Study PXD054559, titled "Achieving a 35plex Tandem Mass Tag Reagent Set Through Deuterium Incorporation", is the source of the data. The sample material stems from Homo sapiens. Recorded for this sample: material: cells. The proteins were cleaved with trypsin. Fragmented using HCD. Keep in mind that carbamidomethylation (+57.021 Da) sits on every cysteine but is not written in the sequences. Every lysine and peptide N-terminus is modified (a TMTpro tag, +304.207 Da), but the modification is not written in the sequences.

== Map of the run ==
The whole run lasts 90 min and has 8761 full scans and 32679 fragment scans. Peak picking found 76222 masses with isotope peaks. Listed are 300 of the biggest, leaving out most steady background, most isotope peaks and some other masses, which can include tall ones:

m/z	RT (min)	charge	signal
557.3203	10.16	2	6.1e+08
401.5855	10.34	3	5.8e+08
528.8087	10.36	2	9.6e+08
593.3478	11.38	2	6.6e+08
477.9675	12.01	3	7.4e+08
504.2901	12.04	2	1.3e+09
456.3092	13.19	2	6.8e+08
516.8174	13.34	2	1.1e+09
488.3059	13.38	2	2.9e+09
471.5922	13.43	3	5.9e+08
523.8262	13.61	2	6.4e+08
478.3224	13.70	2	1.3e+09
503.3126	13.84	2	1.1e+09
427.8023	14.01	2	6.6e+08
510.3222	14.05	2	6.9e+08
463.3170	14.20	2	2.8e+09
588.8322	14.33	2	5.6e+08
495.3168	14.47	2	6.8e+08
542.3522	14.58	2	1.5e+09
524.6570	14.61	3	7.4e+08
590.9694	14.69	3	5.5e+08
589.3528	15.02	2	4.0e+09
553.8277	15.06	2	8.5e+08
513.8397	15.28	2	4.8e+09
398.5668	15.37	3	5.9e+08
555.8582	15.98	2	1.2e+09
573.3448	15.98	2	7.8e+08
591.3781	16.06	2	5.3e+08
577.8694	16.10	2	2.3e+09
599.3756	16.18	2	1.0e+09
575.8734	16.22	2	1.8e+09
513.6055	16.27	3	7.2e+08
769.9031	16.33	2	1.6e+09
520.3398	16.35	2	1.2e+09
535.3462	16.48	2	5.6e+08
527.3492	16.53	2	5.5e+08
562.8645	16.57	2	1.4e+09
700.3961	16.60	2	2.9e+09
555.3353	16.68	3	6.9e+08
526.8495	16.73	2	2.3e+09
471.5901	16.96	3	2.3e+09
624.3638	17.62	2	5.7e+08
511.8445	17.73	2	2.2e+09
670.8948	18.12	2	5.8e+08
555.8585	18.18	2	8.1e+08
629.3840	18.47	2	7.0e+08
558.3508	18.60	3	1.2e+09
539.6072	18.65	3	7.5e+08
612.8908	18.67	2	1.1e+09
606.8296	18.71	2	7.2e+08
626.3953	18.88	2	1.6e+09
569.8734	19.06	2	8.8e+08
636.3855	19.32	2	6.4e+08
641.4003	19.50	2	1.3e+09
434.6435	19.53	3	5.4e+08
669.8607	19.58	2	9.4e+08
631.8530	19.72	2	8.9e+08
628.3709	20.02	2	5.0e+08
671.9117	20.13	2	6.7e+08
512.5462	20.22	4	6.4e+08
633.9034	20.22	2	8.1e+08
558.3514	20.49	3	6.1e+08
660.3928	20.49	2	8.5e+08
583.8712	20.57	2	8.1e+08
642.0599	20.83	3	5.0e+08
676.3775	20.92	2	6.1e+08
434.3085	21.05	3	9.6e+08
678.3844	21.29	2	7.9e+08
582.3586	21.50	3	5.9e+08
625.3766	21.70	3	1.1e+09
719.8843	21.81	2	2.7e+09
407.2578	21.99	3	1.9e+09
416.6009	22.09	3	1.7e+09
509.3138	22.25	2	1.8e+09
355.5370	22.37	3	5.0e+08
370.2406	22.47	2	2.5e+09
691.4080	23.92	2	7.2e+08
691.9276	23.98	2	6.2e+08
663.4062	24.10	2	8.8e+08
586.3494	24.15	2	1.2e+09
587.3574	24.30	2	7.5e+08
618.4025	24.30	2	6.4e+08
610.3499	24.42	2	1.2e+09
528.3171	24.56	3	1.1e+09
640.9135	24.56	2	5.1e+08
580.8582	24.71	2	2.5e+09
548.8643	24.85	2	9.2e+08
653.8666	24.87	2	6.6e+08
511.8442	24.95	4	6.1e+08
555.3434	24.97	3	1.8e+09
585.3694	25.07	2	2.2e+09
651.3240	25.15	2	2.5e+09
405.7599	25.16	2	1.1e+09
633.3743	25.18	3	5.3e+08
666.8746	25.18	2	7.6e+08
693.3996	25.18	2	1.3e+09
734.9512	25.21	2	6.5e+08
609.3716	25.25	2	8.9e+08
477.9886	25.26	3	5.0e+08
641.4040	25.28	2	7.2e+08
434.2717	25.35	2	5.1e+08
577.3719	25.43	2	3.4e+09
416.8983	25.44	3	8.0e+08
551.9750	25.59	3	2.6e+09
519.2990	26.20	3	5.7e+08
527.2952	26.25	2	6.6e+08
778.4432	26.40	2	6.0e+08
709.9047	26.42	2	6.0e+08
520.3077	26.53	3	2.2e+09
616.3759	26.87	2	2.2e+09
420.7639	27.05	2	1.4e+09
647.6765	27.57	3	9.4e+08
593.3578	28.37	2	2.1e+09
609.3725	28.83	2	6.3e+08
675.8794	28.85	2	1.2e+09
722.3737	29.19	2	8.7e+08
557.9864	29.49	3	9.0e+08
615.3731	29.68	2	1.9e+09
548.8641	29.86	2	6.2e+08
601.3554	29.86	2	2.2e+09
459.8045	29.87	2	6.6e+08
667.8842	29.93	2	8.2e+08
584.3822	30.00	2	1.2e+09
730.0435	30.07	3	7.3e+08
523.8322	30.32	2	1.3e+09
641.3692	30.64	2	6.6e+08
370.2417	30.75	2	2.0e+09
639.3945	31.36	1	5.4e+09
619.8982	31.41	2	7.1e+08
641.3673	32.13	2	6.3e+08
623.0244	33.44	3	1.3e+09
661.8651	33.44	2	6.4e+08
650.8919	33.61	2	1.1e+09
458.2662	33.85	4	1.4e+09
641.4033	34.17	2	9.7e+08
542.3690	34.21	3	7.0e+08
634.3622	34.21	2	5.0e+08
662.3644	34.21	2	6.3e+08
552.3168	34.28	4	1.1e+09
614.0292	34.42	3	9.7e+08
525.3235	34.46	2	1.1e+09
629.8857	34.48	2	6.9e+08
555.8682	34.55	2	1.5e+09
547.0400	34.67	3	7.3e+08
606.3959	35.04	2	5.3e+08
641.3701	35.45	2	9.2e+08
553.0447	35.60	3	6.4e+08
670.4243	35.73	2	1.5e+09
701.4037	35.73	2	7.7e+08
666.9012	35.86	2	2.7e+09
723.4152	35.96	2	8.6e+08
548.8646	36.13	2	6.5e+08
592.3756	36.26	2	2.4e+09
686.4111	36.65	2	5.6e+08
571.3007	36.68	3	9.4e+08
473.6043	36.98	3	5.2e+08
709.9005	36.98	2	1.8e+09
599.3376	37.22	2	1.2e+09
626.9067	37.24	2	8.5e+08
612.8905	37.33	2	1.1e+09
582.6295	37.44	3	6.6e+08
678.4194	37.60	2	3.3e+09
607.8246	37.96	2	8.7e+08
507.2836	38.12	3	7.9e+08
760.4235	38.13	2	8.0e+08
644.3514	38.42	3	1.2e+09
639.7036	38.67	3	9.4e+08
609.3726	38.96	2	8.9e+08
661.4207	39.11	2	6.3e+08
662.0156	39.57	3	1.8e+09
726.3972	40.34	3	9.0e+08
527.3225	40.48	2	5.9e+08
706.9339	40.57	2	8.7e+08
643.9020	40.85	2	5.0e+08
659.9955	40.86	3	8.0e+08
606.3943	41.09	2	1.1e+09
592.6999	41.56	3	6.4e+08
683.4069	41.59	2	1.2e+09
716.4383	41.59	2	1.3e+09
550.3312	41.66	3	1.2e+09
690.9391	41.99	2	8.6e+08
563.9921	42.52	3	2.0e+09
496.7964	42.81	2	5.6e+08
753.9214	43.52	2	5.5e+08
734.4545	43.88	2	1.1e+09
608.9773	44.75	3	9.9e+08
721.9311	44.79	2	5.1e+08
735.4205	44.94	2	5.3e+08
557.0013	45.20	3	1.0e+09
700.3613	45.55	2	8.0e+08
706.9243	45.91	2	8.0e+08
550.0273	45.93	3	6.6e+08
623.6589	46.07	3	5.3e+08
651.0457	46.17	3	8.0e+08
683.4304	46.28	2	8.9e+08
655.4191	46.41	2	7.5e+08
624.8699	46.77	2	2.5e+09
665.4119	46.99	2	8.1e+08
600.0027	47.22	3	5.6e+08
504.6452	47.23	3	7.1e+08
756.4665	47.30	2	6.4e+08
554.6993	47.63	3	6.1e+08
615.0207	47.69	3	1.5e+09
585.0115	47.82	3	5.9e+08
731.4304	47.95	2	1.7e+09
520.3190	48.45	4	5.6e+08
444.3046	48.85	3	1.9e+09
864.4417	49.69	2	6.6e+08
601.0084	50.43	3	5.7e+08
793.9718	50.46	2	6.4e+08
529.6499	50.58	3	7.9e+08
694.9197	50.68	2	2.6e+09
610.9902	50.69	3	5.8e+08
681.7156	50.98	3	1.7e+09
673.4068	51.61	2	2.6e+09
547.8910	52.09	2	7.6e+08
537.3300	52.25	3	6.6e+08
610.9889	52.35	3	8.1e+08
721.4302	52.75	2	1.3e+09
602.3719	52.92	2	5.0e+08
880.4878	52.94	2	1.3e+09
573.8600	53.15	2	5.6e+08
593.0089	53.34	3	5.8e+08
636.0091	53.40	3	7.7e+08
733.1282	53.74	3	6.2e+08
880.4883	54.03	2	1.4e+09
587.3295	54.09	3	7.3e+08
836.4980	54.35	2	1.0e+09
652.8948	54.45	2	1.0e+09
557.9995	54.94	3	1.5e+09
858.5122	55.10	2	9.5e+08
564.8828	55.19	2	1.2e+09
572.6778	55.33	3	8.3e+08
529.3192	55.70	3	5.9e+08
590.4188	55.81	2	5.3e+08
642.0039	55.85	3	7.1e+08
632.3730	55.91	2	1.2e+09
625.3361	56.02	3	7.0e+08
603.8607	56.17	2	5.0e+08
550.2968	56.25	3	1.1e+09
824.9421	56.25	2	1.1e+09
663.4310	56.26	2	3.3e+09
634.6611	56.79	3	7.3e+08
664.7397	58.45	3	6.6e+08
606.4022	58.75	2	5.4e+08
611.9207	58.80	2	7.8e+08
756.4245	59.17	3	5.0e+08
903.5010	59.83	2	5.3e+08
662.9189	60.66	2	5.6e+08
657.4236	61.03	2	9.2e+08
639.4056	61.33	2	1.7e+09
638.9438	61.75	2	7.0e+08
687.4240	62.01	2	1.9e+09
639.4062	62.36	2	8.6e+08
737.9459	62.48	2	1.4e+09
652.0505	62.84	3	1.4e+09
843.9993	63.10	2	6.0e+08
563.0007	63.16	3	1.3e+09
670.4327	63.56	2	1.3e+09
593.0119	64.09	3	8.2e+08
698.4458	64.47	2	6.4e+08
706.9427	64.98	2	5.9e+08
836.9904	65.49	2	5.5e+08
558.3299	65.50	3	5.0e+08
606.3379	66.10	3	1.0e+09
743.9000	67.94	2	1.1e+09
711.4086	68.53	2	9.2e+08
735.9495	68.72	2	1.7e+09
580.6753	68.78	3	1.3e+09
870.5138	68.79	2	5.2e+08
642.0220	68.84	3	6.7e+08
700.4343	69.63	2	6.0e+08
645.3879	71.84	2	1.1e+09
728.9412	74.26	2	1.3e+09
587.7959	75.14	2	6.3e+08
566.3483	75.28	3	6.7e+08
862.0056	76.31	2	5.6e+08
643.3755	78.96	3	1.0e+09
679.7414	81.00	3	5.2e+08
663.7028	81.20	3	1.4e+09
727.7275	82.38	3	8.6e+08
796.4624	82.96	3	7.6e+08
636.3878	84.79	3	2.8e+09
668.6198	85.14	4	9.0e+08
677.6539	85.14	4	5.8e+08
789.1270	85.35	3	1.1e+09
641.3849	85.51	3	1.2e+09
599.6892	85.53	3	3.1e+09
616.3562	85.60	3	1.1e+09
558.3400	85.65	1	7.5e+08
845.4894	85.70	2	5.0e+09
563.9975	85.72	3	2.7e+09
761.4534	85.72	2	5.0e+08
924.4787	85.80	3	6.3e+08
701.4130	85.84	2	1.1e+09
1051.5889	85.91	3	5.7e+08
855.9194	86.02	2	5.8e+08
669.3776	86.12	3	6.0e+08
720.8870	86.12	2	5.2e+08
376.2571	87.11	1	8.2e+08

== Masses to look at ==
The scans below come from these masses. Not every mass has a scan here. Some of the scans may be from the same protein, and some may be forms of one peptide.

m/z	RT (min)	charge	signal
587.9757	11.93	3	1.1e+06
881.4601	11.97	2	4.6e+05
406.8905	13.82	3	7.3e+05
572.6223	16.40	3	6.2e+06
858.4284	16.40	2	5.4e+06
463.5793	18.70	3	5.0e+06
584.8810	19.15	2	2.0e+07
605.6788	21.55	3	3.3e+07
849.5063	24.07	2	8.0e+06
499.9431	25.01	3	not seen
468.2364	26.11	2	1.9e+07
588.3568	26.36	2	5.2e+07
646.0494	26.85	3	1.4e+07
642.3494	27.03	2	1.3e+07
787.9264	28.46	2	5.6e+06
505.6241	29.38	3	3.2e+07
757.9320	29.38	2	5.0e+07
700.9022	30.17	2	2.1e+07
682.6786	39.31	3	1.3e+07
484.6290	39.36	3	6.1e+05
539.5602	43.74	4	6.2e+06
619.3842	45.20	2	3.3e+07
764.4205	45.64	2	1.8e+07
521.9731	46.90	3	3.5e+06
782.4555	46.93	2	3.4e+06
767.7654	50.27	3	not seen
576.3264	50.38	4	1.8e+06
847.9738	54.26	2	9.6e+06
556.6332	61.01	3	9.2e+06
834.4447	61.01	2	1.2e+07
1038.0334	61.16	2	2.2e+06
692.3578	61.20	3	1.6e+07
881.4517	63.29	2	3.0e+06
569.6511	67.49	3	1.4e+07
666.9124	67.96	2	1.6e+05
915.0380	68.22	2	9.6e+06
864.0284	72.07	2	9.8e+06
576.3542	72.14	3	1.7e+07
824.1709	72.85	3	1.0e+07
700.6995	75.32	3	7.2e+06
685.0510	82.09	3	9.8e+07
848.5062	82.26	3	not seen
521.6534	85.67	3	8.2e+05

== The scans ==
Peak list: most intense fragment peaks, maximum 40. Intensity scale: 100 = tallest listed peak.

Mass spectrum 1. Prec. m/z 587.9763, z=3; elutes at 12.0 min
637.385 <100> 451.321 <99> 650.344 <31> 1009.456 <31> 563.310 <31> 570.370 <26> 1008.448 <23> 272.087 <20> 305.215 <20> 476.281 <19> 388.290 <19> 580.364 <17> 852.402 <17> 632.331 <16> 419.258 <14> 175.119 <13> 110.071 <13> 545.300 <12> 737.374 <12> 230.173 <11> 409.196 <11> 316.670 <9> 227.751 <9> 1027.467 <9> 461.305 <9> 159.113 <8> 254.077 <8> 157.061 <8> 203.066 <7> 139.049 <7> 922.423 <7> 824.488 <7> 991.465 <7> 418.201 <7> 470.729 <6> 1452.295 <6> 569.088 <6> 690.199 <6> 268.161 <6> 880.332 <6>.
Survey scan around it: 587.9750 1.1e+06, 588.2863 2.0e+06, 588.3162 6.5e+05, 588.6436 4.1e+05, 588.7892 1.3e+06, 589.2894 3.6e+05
Putative IDs:
- NGSSSDSSVGEK (very high, 99%)
Peak labels:
mz,ion
451.321,y1
580.364,y2
637.385,y3
419.258,b1
476.281,b2
563.310,b3
650.344,b4
737.374,b5
852.402,b6
545.300,b3-H2O
632.331,b4-H2O
1008.448,b8-H2O
203.066,int. SD
305.215,intact tag

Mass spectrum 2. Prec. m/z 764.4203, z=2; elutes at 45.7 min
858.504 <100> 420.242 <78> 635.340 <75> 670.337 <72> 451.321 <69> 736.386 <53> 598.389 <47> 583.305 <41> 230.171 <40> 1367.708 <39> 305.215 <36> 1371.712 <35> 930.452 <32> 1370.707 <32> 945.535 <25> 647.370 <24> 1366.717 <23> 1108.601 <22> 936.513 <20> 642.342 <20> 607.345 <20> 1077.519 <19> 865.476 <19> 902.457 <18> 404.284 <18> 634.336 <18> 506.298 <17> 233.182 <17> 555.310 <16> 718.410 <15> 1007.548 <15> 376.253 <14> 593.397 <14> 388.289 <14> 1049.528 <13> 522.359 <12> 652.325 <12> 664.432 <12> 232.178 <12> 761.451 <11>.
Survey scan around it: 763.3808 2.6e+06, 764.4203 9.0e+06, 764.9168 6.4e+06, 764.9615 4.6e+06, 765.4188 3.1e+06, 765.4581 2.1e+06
Putative IDs:
- DYSPYFK (very high, 99%)
Peak labels:
mz,ion
451.321,y1
598.389,y2
761.451,y3
858.504,y4
945.535,y5
1108.601,y6
420.242,b1
583.305,b2
670.337,b3
930.452,b5
1077.519,b6
652.325,b3-H2O
555.310,a2
642.342,a3
902.457,a5
1049.528,a6
305.215,intact tag

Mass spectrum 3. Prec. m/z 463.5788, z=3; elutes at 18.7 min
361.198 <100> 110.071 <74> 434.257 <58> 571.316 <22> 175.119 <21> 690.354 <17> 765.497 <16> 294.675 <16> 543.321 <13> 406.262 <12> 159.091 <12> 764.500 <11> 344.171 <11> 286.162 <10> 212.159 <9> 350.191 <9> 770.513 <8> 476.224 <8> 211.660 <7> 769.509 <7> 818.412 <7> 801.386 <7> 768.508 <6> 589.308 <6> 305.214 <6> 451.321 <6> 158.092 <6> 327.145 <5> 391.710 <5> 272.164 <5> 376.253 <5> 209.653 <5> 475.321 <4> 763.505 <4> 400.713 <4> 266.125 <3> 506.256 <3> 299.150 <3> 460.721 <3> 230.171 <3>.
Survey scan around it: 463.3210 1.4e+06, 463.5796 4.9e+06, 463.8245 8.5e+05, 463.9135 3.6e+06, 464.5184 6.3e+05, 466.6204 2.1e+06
Putative IDs:
- EHQTLDWR (very high, 99%)
Peak labels:
mz,ion
175.119,y1
361.198,y2
476.224,y3
589.308,y4
690.354,y5
818.412,y6
434.257,b1
571.316,b2
286.162,b2^2
350.191,b3^2
400.713,b4^2
158.092,y1-NH3
344.171,y2-NH3
801.386,y6-NH3
391.710,b4-H2O^2
506.256,b6-NH3^2
406.262,a1
543.321,a2
266.125,int. HQ
110.071,imm. H
159.091,imm. W
305.214,intact tag

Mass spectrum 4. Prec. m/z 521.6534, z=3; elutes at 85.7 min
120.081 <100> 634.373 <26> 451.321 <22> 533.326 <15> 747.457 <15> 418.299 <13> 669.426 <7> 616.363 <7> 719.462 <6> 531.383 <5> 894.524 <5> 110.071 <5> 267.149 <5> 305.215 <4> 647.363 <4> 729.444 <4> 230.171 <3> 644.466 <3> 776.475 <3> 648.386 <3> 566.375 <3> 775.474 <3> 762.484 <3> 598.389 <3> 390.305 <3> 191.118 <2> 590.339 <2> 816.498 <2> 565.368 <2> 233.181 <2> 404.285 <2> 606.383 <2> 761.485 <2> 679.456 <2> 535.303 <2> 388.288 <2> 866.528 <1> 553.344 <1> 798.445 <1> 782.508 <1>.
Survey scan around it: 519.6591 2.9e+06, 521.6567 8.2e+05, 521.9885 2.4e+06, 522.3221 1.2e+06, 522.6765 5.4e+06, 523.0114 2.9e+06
Putative IDs:
- LDTIFFAK (very high, 98%)
Peak labels:
mz,ion
451.321,y1
669.426,y3
816.498,y4
418.299,b1
533.326,b2
634.373,b3
747.457,b4
894.524,b5
616.363,b3-H2O
729.444,b4-H2O
390.305,a1
606.383,a3
719.462,a4
866.528,a5
120.081,imm. F
305.215,intact tag

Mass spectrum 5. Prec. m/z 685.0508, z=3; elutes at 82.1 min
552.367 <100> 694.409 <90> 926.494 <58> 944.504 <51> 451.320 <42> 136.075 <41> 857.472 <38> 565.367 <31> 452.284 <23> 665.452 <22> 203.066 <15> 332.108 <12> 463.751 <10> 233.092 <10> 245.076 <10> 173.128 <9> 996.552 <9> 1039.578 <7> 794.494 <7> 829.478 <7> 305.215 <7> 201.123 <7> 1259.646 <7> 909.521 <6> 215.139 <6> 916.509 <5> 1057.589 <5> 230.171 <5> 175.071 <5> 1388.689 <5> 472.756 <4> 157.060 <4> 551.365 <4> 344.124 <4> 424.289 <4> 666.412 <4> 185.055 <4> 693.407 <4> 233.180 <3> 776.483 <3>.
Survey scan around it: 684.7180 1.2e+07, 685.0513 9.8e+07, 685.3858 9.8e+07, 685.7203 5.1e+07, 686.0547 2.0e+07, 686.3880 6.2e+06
Putative IDs:
- FLEYSISDEITK (very high, 99%)
Peak labels:
mz,ion
451.320,y1
552.367,y2
665.452,y3
794.494,y4
909.521,y5
996.552,y6
452.284,b1
565.367,b2
694.409,b3
857.472,b4
944.504,b5
1057.589,b6
1259.646,b8
1388.689,b9
776.483,y4-H2O
926.494,b5-H2O
1039.578,b6-H2O
424.289,a1
666.412,a3
829.478,a4
916.509,a5
173.128,int. SI-CO
175.071,int. SD-CO
185.055,int. SD-H2O
201.123,int. SI
203.066,int. SD
215.139,int. IT
245.076,int. DE
332.108,int. SDE
136.075,imm. Y
305.215,intact tag

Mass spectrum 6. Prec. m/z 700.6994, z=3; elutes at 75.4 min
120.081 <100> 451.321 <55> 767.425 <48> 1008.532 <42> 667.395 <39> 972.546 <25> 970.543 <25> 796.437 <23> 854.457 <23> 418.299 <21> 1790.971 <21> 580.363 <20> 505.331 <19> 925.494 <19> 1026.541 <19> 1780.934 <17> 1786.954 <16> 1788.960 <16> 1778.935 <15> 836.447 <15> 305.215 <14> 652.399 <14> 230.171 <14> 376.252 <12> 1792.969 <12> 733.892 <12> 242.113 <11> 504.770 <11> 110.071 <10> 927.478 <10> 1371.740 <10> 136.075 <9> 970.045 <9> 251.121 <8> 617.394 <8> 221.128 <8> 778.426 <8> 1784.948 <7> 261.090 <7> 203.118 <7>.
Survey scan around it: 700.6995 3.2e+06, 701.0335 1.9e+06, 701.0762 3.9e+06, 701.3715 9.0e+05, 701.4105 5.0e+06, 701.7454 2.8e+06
Putative IDs:
- LSFDSATFMESEK (very high, 99%)
Peak labels:
mz,ion
451.321,y1
580.363,y2
667.395,y3
796.437,y4
927.478,y5
418.299,b1
505.331,b2
652.399,b3
767.425,b4
854.457,b5
925.494,b6
1026.541,b7
778.426,y4-H2O
836.447,b5-H2O
1008.532,b7-H2O
261.090,int. ME
120.081,imm. F
305.215,intact tag

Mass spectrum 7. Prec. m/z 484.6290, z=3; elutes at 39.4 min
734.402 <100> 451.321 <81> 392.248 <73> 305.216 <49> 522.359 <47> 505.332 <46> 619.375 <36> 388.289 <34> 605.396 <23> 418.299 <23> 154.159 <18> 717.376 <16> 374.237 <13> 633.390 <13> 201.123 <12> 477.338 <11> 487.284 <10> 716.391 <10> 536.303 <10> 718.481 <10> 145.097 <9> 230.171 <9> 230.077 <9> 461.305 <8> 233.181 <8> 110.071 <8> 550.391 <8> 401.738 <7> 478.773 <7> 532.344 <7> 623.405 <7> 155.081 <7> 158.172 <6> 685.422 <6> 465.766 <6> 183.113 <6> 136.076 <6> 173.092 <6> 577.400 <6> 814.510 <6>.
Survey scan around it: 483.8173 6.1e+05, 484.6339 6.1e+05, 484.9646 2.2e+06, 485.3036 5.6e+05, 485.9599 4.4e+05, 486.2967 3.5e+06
Putative IDs:
- SLNDIT(-h2o)AK (high, 90%)
Peak labels:
mz,ion
451.321,y1
522.359,y2
605.396,y3
718.481,y4
392.248,b1
505.332,b2
619.375,b3
734.402,b4
465.766,y6-NH3^2
716.391,b4-H2O
717.376,b4-NH3
477.338,a2
155.081,int. T(-h2o)A
230.077,int. ND
305.216,intact tag

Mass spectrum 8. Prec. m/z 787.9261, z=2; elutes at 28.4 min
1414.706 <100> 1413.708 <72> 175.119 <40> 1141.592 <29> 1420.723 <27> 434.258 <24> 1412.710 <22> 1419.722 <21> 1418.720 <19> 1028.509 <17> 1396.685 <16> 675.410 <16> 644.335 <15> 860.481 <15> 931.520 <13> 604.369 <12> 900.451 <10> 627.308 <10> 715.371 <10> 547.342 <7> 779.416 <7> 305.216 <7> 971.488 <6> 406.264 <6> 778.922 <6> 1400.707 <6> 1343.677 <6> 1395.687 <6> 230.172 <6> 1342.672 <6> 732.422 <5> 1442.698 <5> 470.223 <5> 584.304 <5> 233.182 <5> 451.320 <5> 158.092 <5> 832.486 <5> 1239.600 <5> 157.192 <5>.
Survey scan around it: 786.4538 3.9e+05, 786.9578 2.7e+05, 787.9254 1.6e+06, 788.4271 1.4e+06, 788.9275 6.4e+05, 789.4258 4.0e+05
Putative IDs:
- ELGAGQAPSLGDR (very high, 99%)
Peak labels:
mz,ion
175.119,y1
644.335,y6
715.371,y7
900.451,y9
971.488,y10
1028.509,y11
1141.592,y12
434.258,b1
547.342,b2
604.369,b3
732.422,b5
860.481,b6
931.520,b7
158.092,y1-NH3
627.308,y6-NH3
406.264,a1
832.486,a6
778.922,prec-H2O^2
779.416,prec-NH3^2
470.223,int. PSLGD
305.216,intact tag

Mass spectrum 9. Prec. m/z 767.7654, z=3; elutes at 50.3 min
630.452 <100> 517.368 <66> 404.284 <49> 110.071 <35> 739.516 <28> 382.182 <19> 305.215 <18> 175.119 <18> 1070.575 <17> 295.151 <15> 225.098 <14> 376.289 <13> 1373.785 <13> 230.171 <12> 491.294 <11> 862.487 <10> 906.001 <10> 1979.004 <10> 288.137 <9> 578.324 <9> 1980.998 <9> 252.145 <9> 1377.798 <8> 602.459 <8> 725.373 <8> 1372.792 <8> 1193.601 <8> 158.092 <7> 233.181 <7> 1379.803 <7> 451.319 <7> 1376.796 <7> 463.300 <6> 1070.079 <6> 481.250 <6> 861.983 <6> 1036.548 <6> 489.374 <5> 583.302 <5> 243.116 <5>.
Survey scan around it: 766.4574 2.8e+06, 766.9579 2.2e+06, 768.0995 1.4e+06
Putative IDs:
- WSPKGTYLATFHQR with an M+1 precursor (moderate, 75%)
Peak labels:
mz,ion
175.119,y1
1193.601,y10
861.983,y12^2
491.294,b1
578.324,b2
158.092,y1-NH3
463.300,a1
110.071,imm. H
305.215,intact tag
862.487,y12^2 M+1

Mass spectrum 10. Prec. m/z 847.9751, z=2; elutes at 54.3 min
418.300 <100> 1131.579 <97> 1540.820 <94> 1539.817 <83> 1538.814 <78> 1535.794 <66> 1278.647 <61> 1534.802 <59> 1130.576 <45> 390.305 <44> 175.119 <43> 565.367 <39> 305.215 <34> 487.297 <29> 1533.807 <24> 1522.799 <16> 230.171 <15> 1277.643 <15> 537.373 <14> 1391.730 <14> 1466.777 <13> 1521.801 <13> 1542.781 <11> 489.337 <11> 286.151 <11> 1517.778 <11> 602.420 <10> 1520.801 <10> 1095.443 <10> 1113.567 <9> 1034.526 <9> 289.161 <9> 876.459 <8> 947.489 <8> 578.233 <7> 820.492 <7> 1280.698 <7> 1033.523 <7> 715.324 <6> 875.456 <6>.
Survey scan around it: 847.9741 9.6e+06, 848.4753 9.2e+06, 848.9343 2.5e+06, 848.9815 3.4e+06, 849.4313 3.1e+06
Putative IDs:
- LFPSASATEAIQR (very high, 99%)
Peak labels:
mz,ion
175.119,y1
487.297,y4
875.456,y8
1033.523,y10
1130.576,y11
1277.643,y12
418.300,b1
565.367,b2
820.492,b5
286.151,y2-NH3
390.305,a1
537.373,a2
305.215,intact tag

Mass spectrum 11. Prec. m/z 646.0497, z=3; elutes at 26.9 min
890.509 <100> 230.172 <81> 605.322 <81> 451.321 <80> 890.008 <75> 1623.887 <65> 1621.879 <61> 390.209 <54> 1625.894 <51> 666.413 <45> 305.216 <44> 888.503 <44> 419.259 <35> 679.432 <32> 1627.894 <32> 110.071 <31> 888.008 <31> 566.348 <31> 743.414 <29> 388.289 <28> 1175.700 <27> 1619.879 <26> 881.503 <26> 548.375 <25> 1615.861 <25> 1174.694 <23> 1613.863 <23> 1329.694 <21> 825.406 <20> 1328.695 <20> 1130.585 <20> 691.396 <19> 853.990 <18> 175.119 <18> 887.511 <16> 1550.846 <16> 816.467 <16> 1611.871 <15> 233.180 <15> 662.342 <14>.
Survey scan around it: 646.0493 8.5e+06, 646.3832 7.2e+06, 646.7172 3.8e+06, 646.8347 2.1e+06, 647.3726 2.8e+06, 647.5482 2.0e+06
Putative IDs:
- NADGYKLDK (very high, 99%)
Peak labels:
mz,ion
451.321,y1
566.348,y2
679.432,y3
666.413,y6^2
419.259,b1
605.322,b3
662.342,b4
825.406,b5
743.414,b8^2
305.216,intact tag

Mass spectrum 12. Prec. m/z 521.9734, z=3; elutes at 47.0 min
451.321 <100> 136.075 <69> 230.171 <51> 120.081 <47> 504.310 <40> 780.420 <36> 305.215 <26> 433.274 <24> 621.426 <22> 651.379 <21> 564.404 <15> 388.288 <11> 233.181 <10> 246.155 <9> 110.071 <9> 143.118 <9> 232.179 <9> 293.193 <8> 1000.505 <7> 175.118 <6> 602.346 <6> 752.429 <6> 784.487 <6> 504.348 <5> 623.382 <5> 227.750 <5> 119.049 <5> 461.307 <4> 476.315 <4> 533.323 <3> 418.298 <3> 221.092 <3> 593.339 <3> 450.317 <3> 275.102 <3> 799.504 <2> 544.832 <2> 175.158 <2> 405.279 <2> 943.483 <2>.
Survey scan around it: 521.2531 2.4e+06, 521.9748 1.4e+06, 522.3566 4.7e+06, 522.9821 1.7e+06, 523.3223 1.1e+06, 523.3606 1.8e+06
Putative IDs:
- QAFEYGIK (very high, 99%)
Peak labels:
mz,ion
451.321,y1
564.404,y2
621.426,y3
784.487,y4
433.274,b1
504.310,b2
651.379,b3
780.420,b4
943.483,b5
1000.505,b6
405.279,a1
476.315,a2
623.382,a3
752.429,a4
221.092,int. YG
120.081,imm. F
136.075,imm. Y
305.215,intact tag

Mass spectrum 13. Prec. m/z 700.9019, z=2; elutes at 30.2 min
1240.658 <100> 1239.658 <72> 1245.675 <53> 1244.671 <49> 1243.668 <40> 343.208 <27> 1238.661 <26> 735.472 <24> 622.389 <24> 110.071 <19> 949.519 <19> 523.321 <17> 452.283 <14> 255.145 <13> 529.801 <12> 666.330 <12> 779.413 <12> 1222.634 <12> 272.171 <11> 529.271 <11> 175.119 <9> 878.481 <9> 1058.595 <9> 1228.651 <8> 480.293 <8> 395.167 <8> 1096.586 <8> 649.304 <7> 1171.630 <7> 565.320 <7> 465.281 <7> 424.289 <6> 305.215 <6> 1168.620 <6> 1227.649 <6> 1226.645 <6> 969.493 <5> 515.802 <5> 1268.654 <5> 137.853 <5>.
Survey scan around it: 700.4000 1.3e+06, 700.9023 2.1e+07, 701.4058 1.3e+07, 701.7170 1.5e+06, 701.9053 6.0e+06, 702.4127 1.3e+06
Putative IDs:
- FAVLHGEAPR (very high, 99%)
Peak labels:
mz,ion
175.119,y1
272.171,y2
343.208,y3
529.271,y5
666.330,y6
779.413,y7
878.481,y8
949.519,y9
452.283,b1
523.321,b2
622.389,b3
735.472,b4
465.281,b6^2
1058.595,b7
529.801,b7^2
565.320,b8^2
255.145,y2-NH3
649.304,y6-NH3
424.289,a1
395.167,int. HGEA
110.071,imm. H
305.215,intact tag

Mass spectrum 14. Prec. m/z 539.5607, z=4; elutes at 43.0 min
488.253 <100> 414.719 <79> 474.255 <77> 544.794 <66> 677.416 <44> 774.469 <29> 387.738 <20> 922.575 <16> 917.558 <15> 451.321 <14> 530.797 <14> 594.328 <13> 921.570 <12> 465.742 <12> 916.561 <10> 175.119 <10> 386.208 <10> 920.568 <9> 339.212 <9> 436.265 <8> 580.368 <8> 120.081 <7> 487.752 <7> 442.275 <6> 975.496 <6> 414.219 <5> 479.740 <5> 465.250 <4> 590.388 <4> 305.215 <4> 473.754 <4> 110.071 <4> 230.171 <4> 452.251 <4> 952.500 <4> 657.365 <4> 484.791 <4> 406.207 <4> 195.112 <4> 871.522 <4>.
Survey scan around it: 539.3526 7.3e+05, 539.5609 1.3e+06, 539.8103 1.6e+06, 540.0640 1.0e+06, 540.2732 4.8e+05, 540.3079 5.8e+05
Putative IDs:
- HSQNGFIVPPPPEK (very high, 99%)
Peak labels:
mz,ion
451.321,y1
580.368,y2
677.416,y3
339.212,y3^2
774.469,y4
387.738,y4^2
871.522,y5
436.265,y5^2
484.791,y6^2
442.275,b1
657.365,b3
386.208,b4^2
414.719,b5^2
975.496,b6
488.253,b6^2
544.794,b7^2
594.328,b8^2
406.207,b5-NH3^2
479.740,b6-NH3^2
195.112,int. PP
110.071,imm. H
120.081,imm. F
305.215,intact tag

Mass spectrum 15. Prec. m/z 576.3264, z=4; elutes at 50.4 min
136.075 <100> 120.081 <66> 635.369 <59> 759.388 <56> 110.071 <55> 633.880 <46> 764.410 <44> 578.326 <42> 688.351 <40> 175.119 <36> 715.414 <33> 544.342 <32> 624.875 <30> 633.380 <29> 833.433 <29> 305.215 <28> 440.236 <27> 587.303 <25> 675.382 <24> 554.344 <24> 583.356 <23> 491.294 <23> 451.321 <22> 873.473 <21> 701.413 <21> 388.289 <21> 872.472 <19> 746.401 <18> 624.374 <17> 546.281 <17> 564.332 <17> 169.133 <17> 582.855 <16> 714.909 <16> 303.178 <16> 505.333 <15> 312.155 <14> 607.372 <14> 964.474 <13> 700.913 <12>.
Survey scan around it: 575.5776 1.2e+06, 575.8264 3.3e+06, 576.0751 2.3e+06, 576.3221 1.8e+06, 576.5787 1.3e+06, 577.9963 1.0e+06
Putative IDs:
- WSPKGTYLATFHQR with an M+2 precursor (very high, 99%)
Peak labels:
mz,ion
175.119,y1
303.178,y2
440.236,y3
587.303,y4
688.351,y5
759.388,y6
872.472,y7
491.294,b1
578.326,b2
675.382,b3
554.344,b4^2
582.855,b5^2
633.380,b6^2
714.909,b7^2
624.374,b6-H2O^2
110.071,imm. H
120.081,imm. F
136.075,imm. Y
305.215,intact tag
583.356,b5^2 M+1
624.875,b6-H2O^2 M+1
633.880,b6^2 M+1
715.414,b7^2 M+1
873.473,y7 M+1

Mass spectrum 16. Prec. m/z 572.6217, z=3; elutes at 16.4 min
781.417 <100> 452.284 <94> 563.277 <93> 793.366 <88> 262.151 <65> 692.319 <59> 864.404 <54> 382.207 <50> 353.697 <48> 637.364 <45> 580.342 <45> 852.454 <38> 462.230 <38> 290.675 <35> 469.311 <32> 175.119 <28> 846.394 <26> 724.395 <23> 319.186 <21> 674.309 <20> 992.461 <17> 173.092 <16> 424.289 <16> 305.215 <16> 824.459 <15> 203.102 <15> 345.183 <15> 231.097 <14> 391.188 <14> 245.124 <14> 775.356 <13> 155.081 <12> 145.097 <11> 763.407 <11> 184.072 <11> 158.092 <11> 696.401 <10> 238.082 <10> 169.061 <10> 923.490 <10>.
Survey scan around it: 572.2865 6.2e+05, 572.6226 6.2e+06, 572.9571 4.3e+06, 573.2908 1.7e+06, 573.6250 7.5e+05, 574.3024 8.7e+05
Putative IDs:
- FQGSGAATETAESR (very high, 99%)
Peak labels:
mz,ion
175.119,y1
262.151,y2
462.230,y4
563.277,y5
692.319,y6
793.366,y7
864.404,y8
992.461,y10
452.284,b1
580.342,b2
637.364,b3
724.395,b4
781.417,b5
852.454,b6
923.490,b7
158.092,y1-NH3
245.124,y2-NH3
674.309,y6-H2O
775.356,y7-H2O
846.394,y8-H2O
763.407,b5-H2O
424.289,a1
696.401,a4
824.459,a6
145.097,int. AT-CO
155.081,int. AT-H2O
173.092,int. AT
203.102,int. TE-CO
231.097,int. TE
305.215,intact tag

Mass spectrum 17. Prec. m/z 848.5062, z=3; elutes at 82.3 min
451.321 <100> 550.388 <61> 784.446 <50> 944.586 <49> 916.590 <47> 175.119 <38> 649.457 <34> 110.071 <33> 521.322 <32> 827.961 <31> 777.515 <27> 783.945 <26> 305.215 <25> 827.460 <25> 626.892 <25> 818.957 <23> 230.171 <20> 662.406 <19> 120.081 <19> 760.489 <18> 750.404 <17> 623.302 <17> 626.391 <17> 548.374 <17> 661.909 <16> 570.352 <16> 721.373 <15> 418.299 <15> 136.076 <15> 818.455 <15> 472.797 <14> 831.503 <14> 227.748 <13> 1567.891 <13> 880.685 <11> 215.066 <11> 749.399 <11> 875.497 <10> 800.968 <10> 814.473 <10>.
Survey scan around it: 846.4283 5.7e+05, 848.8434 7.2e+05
Putative IDs:
- RAELGLPPLAEDSIQVVK (very high, 99%)
Peak labels:
mz,ion
451.321,y1
550.388,y2
649.457,y3
777.515,y4
831.503,b5
944.586,b6
472.797,b6^2
521.322,b7^2
626.391,b9^2
661.909,b10^2
783.945,b12^2
827.460,b13^2
760.489,y4-NH3
814.473,b5-NH3
818.455,b13-H2O^2
875.497,b14-NH3^2
916.590,a6
623.302,int. PPLAED
305.215,intact tag
626.892,b9^2 M+1
662.406,b10^2 M+1
818.957,b13-H2O^2 M+1
827.961,b13^2 M+1

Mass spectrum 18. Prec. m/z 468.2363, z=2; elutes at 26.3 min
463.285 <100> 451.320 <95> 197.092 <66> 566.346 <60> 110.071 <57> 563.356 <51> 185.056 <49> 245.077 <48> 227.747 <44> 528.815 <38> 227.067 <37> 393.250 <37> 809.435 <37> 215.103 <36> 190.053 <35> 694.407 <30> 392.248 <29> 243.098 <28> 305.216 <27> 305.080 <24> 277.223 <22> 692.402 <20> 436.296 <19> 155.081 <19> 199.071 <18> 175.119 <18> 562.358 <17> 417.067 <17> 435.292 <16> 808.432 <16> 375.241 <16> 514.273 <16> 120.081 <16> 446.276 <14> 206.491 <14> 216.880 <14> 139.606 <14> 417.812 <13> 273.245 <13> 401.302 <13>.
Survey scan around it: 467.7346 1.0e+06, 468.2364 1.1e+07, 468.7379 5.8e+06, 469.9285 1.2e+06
Putative IDs: no confident match

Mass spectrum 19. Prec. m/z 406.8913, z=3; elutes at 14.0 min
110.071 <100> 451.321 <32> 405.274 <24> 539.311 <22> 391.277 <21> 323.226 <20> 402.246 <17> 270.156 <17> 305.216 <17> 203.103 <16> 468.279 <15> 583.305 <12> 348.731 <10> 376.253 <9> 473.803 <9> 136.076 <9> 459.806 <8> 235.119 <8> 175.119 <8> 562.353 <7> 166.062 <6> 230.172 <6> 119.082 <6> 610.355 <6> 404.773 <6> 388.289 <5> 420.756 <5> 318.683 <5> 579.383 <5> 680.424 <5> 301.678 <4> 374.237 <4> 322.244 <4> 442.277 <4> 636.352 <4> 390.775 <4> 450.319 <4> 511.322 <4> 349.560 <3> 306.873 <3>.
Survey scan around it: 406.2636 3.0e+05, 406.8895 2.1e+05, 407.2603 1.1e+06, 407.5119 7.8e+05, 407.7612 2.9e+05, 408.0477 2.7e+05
Putative IDs:
- YDPHLNR (high, 95%)
Peak labels:
mz,ion
175.119,y1
402.246,y3
539.311,y4
270.156,y4^2
636.352,y5
318.683,y5^2
468.279,b1
583.305,b2
235.119,int. PH
110.071,imm. H
136.076,imm. Y
305.216,intact tag

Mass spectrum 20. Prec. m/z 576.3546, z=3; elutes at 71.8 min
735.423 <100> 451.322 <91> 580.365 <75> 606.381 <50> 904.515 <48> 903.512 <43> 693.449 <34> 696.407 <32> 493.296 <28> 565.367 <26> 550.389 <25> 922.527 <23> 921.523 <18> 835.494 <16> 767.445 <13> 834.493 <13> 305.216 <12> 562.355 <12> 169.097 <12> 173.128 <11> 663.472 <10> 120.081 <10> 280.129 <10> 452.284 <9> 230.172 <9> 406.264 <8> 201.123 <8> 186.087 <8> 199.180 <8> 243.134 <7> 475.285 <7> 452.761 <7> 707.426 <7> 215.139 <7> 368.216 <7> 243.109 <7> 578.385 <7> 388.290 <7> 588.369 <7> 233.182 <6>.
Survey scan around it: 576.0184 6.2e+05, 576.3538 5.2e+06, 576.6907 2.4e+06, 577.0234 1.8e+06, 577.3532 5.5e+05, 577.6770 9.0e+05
Putative IDs:
- TSLEVSLLEK (very high, 99%)
Peak labels:
mz,ion
451.322,y1
580.365,y2
693.449,y3
406.264,b1
493.296,b2
606.381,b3
735.423,b4
834.493,b5
921.523,b6
562.355,y2-H2O
475.285,b2-H2O
588.369,b3-H2O
903.512,b6-H2O
578.385,a3
707.426,a4
173.128,int. SL-CO
201.123,int. SL
215.139,int. LE-CO
243.134,int. LE
305.216,intact tag
904.515,b6-H2O M+1

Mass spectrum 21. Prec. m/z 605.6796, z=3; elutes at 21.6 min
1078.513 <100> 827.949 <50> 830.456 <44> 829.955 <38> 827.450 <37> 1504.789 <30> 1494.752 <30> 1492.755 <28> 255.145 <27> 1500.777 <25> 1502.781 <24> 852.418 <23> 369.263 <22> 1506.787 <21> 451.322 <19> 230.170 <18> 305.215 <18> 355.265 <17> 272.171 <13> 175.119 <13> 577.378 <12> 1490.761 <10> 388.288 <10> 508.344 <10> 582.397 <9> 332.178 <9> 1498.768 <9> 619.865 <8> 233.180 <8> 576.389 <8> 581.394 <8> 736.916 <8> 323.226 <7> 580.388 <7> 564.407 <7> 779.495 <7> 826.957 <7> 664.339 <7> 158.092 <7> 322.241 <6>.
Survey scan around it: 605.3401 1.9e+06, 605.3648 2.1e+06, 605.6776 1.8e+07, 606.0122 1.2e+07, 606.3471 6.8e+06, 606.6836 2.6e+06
Putative IDs:
- KPESTSFSAPR (very high, 99%)
Peak labels:
mz,ion
175.119,y1
272.171,y2
664.339,y6
852.418,y8
1078.513,y10
369.263,b1^2
619.865,b6^2
736.916,b8^2
158.092,y1-NH3
255.145,y2-NH3
305.215,intact tag

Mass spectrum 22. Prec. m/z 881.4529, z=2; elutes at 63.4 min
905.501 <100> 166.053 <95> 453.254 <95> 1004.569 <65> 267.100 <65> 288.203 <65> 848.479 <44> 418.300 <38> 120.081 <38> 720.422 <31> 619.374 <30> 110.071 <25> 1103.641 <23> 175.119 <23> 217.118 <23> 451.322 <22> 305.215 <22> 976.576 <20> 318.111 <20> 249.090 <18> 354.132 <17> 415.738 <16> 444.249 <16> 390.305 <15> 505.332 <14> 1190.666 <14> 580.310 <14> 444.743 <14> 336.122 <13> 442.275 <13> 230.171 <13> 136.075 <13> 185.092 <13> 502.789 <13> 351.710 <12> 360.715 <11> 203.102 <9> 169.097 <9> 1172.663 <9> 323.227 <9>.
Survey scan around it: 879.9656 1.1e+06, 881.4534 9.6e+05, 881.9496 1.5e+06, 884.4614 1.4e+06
Putative IDs:
- LSNTQGVVSAFSTM(ox) (very high, 99%)
Peak labels:
mz,ion
166.053,y1
267.100,y2
354.132,y3
418.300,b1
505.332,b2
619.374,b3
720.422,b4
848.479,b5
905.501,b6
1004.569,b7
1103.641,b8
1190.666,b9
203.102,y2-CH4SO
249.090,y2-H2O
336.122,y3-H2O
1172.663,b9-H2O
390.305,a1
976.576,a7
120.081,imm. F
305.215,intact tag

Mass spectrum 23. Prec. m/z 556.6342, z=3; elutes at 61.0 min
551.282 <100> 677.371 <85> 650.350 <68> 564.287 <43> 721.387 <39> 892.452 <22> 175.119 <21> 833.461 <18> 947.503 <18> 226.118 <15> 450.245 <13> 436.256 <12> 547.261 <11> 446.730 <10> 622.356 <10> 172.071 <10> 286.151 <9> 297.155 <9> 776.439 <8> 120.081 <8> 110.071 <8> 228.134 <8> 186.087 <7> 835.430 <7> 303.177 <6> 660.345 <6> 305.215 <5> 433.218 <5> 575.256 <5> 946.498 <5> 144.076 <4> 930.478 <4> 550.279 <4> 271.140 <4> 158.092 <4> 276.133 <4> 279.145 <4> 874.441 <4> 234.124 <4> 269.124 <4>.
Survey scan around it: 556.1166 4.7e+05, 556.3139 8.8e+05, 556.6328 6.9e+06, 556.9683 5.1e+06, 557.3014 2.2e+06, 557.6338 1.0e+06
Putative IDs:
- MDVANGVINFQR (very high, 99%)
Peak labels:
mz,ion
175.119,y1
303.177,y2
450.245,y3
564.287,y4
677.371,y5
776.439,y6
833.461,y7
947.503,y8
436.256,b1
551.282,b2
650.350,b3
721.387,b4
835.430,b5
892.452,b6
158.092,y1-NH3
286.151,y2-NH3
433.218,y3-NH3
547.261,y4-NH3
660.345,y5-NH3
930.478,y8-NH3
874.441,b6-H2O
622.356,a3
144.076,int. NG-CO
172.071,int. NG
186.087,int. AN
228.134,int. IN
271.140,int. NGV
276.133,int. FQ
120.081,imm. F
305.215,intact tag

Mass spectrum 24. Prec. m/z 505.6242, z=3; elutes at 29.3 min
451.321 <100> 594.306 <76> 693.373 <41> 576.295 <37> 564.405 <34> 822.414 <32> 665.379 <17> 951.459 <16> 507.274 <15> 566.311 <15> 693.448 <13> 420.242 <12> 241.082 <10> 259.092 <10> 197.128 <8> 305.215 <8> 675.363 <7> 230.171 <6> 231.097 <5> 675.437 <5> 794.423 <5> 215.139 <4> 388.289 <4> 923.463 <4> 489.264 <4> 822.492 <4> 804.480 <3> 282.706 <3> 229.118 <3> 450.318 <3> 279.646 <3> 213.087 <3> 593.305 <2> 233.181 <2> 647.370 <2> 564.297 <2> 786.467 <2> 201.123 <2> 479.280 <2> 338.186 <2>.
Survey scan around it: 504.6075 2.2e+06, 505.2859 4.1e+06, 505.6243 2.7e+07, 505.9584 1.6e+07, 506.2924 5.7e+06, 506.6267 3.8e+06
Putative IDs:
- DSSVEELK (very high, 99%)
Peak labels:
mz,ion
451.321,y1
564.405,y2
282.706,y2^2
693.448,y3
822.492,y4
420.242,b1
507.274,b2
594.306,b3
693.373,b4
822.414,b5
951.459,b6
675.437,y3-H2O
804.480,y4-H2O
489.264,b2-H2O
576.295,b3-H2O
675.363,b4-H2O
479.280,a2
566.311,a3
665.379,a4
794.423,a5
923.463,a6
201.123,int. VE-CO
229.118,int. VE
231.097,int. EE-CO
241.082,int. EE-H2O
259.092,int. EE
305.215,intact tag

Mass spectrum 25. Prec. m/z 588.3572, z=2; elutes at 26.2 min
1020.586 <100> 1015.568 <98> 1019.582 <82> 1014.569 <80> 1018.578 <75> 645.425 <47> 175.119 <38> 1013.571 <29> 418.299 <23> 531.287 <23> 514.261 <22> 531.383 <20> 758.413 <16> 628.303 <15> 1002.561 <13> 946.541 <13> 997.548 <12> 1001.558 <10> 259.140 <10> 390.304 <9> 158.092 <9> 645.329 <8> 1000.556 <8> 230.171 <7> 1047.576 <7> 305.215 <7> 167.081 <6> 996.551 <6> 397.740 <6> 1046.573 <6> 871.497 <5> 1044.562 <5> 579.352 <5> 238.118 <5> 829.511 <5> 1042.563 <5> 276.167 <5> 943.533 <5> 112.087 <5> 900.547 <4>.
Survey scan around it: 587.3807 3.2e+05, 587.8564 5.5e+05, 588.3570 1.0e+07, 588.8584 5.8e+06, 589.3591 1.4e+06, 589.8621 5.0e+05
Putative IDs:
- LLNPSATR (very high, 99%)
Peak labels:
mz,ion
175.119,y1
276.167,y2
531.287,y5
645.329,y6
758.413,y7
418.299,b1
531.383,b2
645.425,b3
829.511,b5
900.547,b6
158.092,y1-NH3
259.140,y2-NH3
514.261,y5-NH3
628.303,y6-NH3
390.304,a1
579.352,prec-H2O^2
112.087,imm. R-NH3
305.215,intact tag

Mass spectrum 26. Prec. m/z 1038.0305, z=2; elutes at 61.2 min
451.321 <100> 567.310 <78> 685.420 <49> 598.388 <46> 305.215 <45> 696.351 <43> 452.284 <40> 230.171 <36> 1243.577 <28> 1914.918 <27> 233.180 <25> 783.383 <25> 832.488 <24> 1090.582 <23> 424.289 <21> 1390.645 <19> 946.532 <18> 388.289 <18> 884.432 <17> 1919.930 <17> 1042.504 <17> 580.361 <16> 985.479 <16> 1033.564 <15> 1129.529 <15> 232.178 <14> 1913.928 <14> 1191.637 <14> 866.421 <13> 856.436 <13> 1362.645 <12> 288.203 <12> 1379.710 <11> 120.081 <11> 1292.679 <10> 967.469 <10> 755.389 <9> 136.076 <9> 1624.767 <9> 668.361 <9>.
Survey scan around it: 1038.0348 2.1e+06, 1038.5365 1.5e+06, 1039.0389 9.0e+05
Putative IDs:
- FDESTTGSNFSFK (very high, 99%)
Peak labels:
mz,ion
451.321,y1
598.388,y2
685.420,y3
832.488,y4
946.532,y5
1033.564,y6
1090.582,y7
1191.637,y8
1292.679,y9
1379.710,y10
452.284,b1
567.310,b2
696.351,b3
783.383,b4
884.432,b5
985.479,b6
1042.504,b7
1129.529,b8
1243.577,b9
1390.645,b10
866.421,b5-H2O
967.469,b6-H2O
424.289,a1
668.361,a3
755.389,a4
856.436,a5
1362.645,a10
120.081,imm. F
305.215,intact tag

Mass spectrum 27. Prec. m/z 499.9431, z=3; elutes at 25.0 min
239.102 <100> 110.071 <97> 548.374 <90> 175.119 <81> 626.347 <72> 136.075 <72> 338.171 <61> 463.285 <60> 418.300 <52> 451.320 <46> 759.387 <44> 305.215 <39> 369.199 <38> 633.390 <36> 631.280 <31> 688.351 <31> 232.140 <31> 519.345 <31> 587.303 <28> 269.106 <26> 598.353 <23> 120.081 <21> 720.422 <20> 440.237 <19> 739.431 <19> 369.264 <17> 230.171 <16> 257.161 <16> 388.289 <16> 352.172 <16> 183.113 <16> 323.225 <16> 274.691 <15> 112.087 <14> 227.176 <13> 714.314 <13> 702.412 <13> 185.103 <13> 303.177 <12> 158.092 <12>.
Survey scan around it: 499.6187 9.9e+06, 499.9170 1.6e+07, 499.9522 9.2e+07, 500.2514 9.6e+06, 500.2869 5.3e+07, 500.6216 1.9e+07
Putative IDs:
- GTYLATFHQR (very high, 99%)
Peak labels:
mz,ion
175.119,y1
303.177,y2
440.237,y3
587.303,y4
688.351,y5
759.387,y6
463.285,b2
626.347,b3
739.431,b4
158.092,y1-NH3
598.353,a3
110.071,imm. H
112.087,imm. R-NH3
120.081,imm. F
136.075,imm. Y
305.215,intact tag

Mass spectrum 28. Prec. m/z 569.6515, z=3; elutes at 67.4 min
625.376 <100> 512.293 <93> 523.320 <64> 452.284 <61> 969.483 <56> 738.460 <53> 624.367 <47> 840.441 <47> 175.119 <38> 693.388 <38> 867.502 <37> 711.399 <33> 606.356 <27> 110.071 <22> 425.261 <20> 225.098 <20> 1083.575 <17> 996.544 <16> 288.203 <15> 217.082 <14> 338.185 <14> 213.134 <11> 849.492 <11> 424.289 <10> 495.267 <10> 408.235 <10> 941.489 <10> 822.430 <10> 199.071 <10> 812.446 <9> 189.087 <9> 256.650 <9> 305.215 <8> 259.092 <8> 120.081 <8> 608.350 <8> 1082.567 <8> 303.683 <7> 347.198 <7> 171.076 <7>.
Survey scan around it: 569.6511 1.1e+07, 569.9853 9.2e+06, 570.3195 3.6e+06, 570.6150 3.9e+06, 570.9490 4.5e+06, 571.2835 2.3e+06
Putative IDs:
- FATSEELLSHLR (very high, 99%)
Peak labels:
mz,ion
175.119,y1
288.203,y2
425.261,y3
213.134,y3^2
512.293,y4
256.650,y4^2
625.376,y5
738.460,y6
867.502,y7
996.544,y8
1083.575,y9
452.284,b1
523.320,b2
624.367,b3
711.399,b4
840.441,b5
969.483,b6
1082.567,b7
408.235,y3-NH3
495.267,y4-NH3
608.350,y5-NH3
849.492,y7-H2O
606.356,b3-H2O
693.388,b4-H2O
822.430,b5-H2O
424.289,a1
812.446,a5
941.489,a6
171.076,int. TS-H2O
189.087,int. TS
199.071,int. SE-H2O
217.082,int. SE
225.098,int. SH
259.092,int. EE
110.071,imm. H
120.081,imm. F
305.215,intact tag

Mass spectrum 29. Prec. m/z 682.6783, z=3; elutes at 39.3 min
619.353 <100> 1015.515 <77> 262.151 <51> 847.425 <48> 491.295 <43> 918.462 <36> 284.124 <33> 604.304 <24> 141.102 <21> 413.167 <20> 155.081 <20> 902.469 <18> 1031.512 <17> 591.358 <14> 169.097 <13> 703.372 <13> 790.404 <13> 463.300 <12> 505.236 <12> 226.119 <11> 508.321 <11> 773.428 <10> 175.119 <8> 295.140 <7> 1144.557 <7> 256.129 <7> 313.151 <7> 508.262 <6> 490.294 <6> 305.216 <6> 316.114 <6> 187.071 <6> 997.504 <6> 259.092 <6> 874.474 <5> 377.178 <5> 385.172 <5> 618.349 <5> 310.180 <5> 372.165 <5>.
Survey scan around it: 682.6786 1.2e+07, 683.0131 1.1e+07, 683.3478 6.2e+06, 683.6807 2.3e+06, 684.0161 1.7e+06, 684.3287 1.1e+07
Putative IDs:
- WQPGEEPAGSVVQDSR (very high, 99%)
Peak labels:
mz,ion
175.119,y1
262.151,y2
377.178,y3
505.236,y4
604.304,y5
703.372,y6
790.404,y7
847.425,y8
918.462,y9
1015.515,y10
508.262,y10^2
1144.557,y11
491.295,b1
619.353,b2
773.428,b4
902.469,b5
1031.512,b6
997.504,y10-H2O
463.300,a1
591.358,a2
874.474,a5
141.102,int. PA-CO
155.081,int. PG
169.097,int. PA
187.071,int. GE
226.119,int. QP
259.092,int. EE
284.124,int. PGE
313.151,int. PAGS
316.114,int. GEE
413.167,int. PGEE
305.216,intact tag

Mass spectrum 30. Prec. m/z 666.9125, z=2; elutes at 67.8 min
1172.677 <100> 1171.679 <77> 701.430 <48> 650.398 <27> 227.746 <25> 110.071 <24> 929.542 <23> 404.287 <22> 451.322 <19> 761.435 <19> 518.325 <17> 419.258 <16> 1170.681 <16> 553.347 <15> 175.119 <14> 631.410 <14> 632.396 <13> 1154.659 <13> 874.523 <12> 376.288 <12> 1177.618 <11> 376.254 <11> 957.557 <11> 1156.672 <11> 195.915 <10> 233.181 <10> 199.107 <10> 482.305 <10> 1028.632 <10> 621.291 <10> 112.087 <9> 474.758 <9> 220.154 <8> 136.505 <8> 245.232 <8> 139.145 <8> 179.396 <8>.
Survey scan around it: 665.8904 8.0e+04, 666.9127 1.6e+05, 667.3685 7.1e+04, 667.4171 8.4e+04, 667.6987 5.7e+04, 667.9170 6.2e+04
Putative IDs: none found

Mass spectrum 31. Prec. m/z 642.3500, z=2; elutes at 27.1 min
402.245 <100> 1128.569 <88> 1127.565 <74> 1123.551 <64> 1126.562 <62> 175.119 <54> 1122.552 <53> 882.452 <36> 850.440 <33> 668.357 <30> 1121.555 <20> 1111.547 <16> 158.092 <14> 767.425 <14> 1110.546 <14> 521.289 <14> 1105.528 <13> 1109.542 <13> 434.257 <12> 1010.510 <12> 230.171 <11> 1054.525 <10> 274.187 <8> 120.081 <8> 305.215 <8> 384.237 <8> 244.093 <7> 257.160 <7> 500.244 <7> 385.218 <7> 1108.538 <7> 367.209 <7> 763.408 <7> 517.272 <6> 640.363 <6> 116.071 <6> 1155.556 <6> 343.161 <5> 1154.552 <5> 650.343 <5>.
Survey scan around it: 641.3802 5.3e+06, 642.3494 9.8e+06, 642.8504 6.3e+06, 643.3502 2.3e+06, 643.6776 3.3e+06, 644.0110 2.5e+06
Putative IDs:
- ESFVDQVR (very high, 99%)
Peak labels:
mz,ion
175.119,y1
274.187,y2
402.245,y3
517.272,y4
763.408,y6
850.440,y7
434.257,b1
521.289,b2
668.357,b3
767.425,b4
882.452,b5
1010.510,b6
158.092,y1-NH3
257.160,y2-NH3
384.237,y3-H2O
385.218,y3-NH3
500.244,y4-NH3
650.343,b3-H2O
640.363,a3
244.093,int. DQ
343.161,int. VDQ
120.081,imm. F
305.215,intact tag

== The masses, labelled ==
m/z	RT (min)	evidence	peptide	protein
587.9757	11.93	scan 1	NGSSSDSSVGEK	WNK1
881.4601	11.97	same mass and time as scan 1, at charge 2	NGSSSDSSVGEK	WNK1
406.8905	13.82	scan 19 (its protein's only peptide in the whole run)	YDPHLNR	KLHL26 (rests on one peptide)
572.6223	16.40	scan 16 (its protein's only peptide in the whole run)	FQGSGAATETAESR	SETD1A (rests on one peptide)
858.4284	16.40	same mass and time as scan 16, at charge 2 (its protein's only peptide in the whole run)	FQGSGAATETAESR	SETD1A (rests on one peptide)
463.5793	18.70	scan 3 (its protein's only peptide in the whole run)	EHQTLDWR	PDCD2 (rests on one peptide)
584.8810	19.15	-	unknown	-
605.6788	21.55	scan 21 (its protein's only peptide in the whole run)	KPESTSFSAPR	HAUS8 (rests on one peptide)
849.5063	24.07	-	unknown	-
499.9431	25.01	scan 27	GTYLATFHQR	EIF3B
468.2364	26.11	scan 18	unknown	-
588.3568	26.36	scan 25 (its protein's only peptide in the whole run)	LLNPSATR	NOP53 (rests on one peptide)
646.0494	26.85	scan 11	NADGYKLDK	EIF3B
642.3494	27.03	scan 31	ESFVDQVR	WNK1
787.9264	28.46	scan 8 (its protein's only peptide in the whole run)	ELGAGQAPSLGDR	CYP2S1 (rests on one peptide)
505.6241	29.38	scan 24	DSSVEELK	RPAP3
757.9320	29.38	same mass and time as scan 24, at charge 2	DSSVEELK	RPAP3
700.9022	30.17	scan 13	FAVLHGEAPR	EIF3B
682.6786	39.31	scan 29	WQPGEEPAGSVVQDSR	UCHL5
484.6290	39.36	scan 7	SLNDIT(-h2o)AK	ATP5PO
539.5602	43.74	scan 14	HSQNGFIVPPPPEK	SNX1
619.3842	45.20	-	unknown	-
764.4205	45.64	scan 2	DYSPYFK	KRT14 (or a close relative), a contaminant
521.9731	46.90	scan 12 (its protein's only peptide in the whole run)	QAFEYGIK	PCSK6 (rests on one peptide)
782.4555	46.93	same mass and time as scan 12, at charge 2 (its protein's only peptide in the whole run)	QAFEYGIK	PCSK6 (rests on one peptide)
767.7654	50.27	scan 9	WSPKGTYLATFHQR with an M+1 precursor (uncertain)	EIF3B, if the peptide is right
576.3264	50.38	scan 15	WSPKGTYLATFHQR with an M+2 precursor	EIF3B
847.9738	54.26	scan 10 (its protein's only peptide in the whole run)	LFPSASATEAIQR	NLRX1 (rests on one peptide)
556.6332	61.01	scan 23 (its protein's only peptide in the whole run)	MDVANGVINFQR	PUS3 (rests on one peptide)
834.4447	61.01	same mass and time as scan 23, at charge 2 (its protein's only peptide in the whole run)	MDVANGVINFQR	PUS3 (rests on one peptide)
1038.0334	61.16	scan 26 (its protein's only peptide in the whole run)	FDESTTGSNFSFK	RGPD3 (or a close relative) (rests on one peptide)
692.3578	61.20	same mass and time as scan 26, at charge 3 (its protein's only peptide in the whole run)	FDESTTGSNFSFK	RGPD3 (or a close relative) (rests on one peptide)
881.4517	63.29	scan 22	LSNTQGVVSAFSTM(ox)	ATP5PO
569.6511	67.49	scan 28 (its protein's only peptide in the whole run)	FATSEELLSHLR	ZNF703 (or a close relative) (rests on one peptide)
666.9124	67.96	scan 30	unknown	-
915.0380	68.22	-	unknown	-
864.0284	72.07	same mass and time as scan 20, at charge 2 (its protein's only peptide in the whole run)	TSLEVSLLEK	PSMG1 (rests on one peptide)
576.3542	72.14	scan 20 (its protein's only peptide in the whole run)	TSLEVSLLEK	PSMG1 (rests on one peptide)
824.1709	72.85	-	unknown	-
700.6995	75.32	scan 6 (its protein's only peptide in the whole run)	LSFDSATFMESEK	CABIN1 (rests on one peptide)
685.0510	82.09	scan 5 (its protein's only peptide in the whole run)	FLEYSISDEITK	MCMBP (rests on one peptide)
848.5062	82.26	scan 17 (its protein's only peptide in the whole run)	RAELGLPPLAEDSIQVVK	STRIP2 (rests on one peptide)
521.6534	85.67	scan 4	LDTIFFAK	UCHL5

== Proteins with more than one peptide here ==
- Scans 1 and 31: 2 peptides of Serine/threonine-protein kinase WNK1 (WNK1, Q9H4A3). These scans cover residues 27-38 and 1175-1182 of its 2382 residues.
- Scans 4 and 29: 2 peptides of Ubiquitin carboxyl-terminal hydrolase isozyme L5 (UCHL5, Q9Y5K5). These scans cover residues 58-81 of its 329 residues.
- Scans 7 and 22: 2 peptides of ATP synthase peripheral stalk subunit OSCP, mitochondrial (ATP5PO, P48047). These scans cover residues 91-98 and 118-131 of its 213 residues.
- Scans 11, 13, 15 and 27: 4 peptides of Eukaryotic translation initiation factor 3 subunit B (EIF3B, P55884). These scans cover residues 249-257, 342-355 and 577-586 of its 814 residues. Scan 9 may belong here too.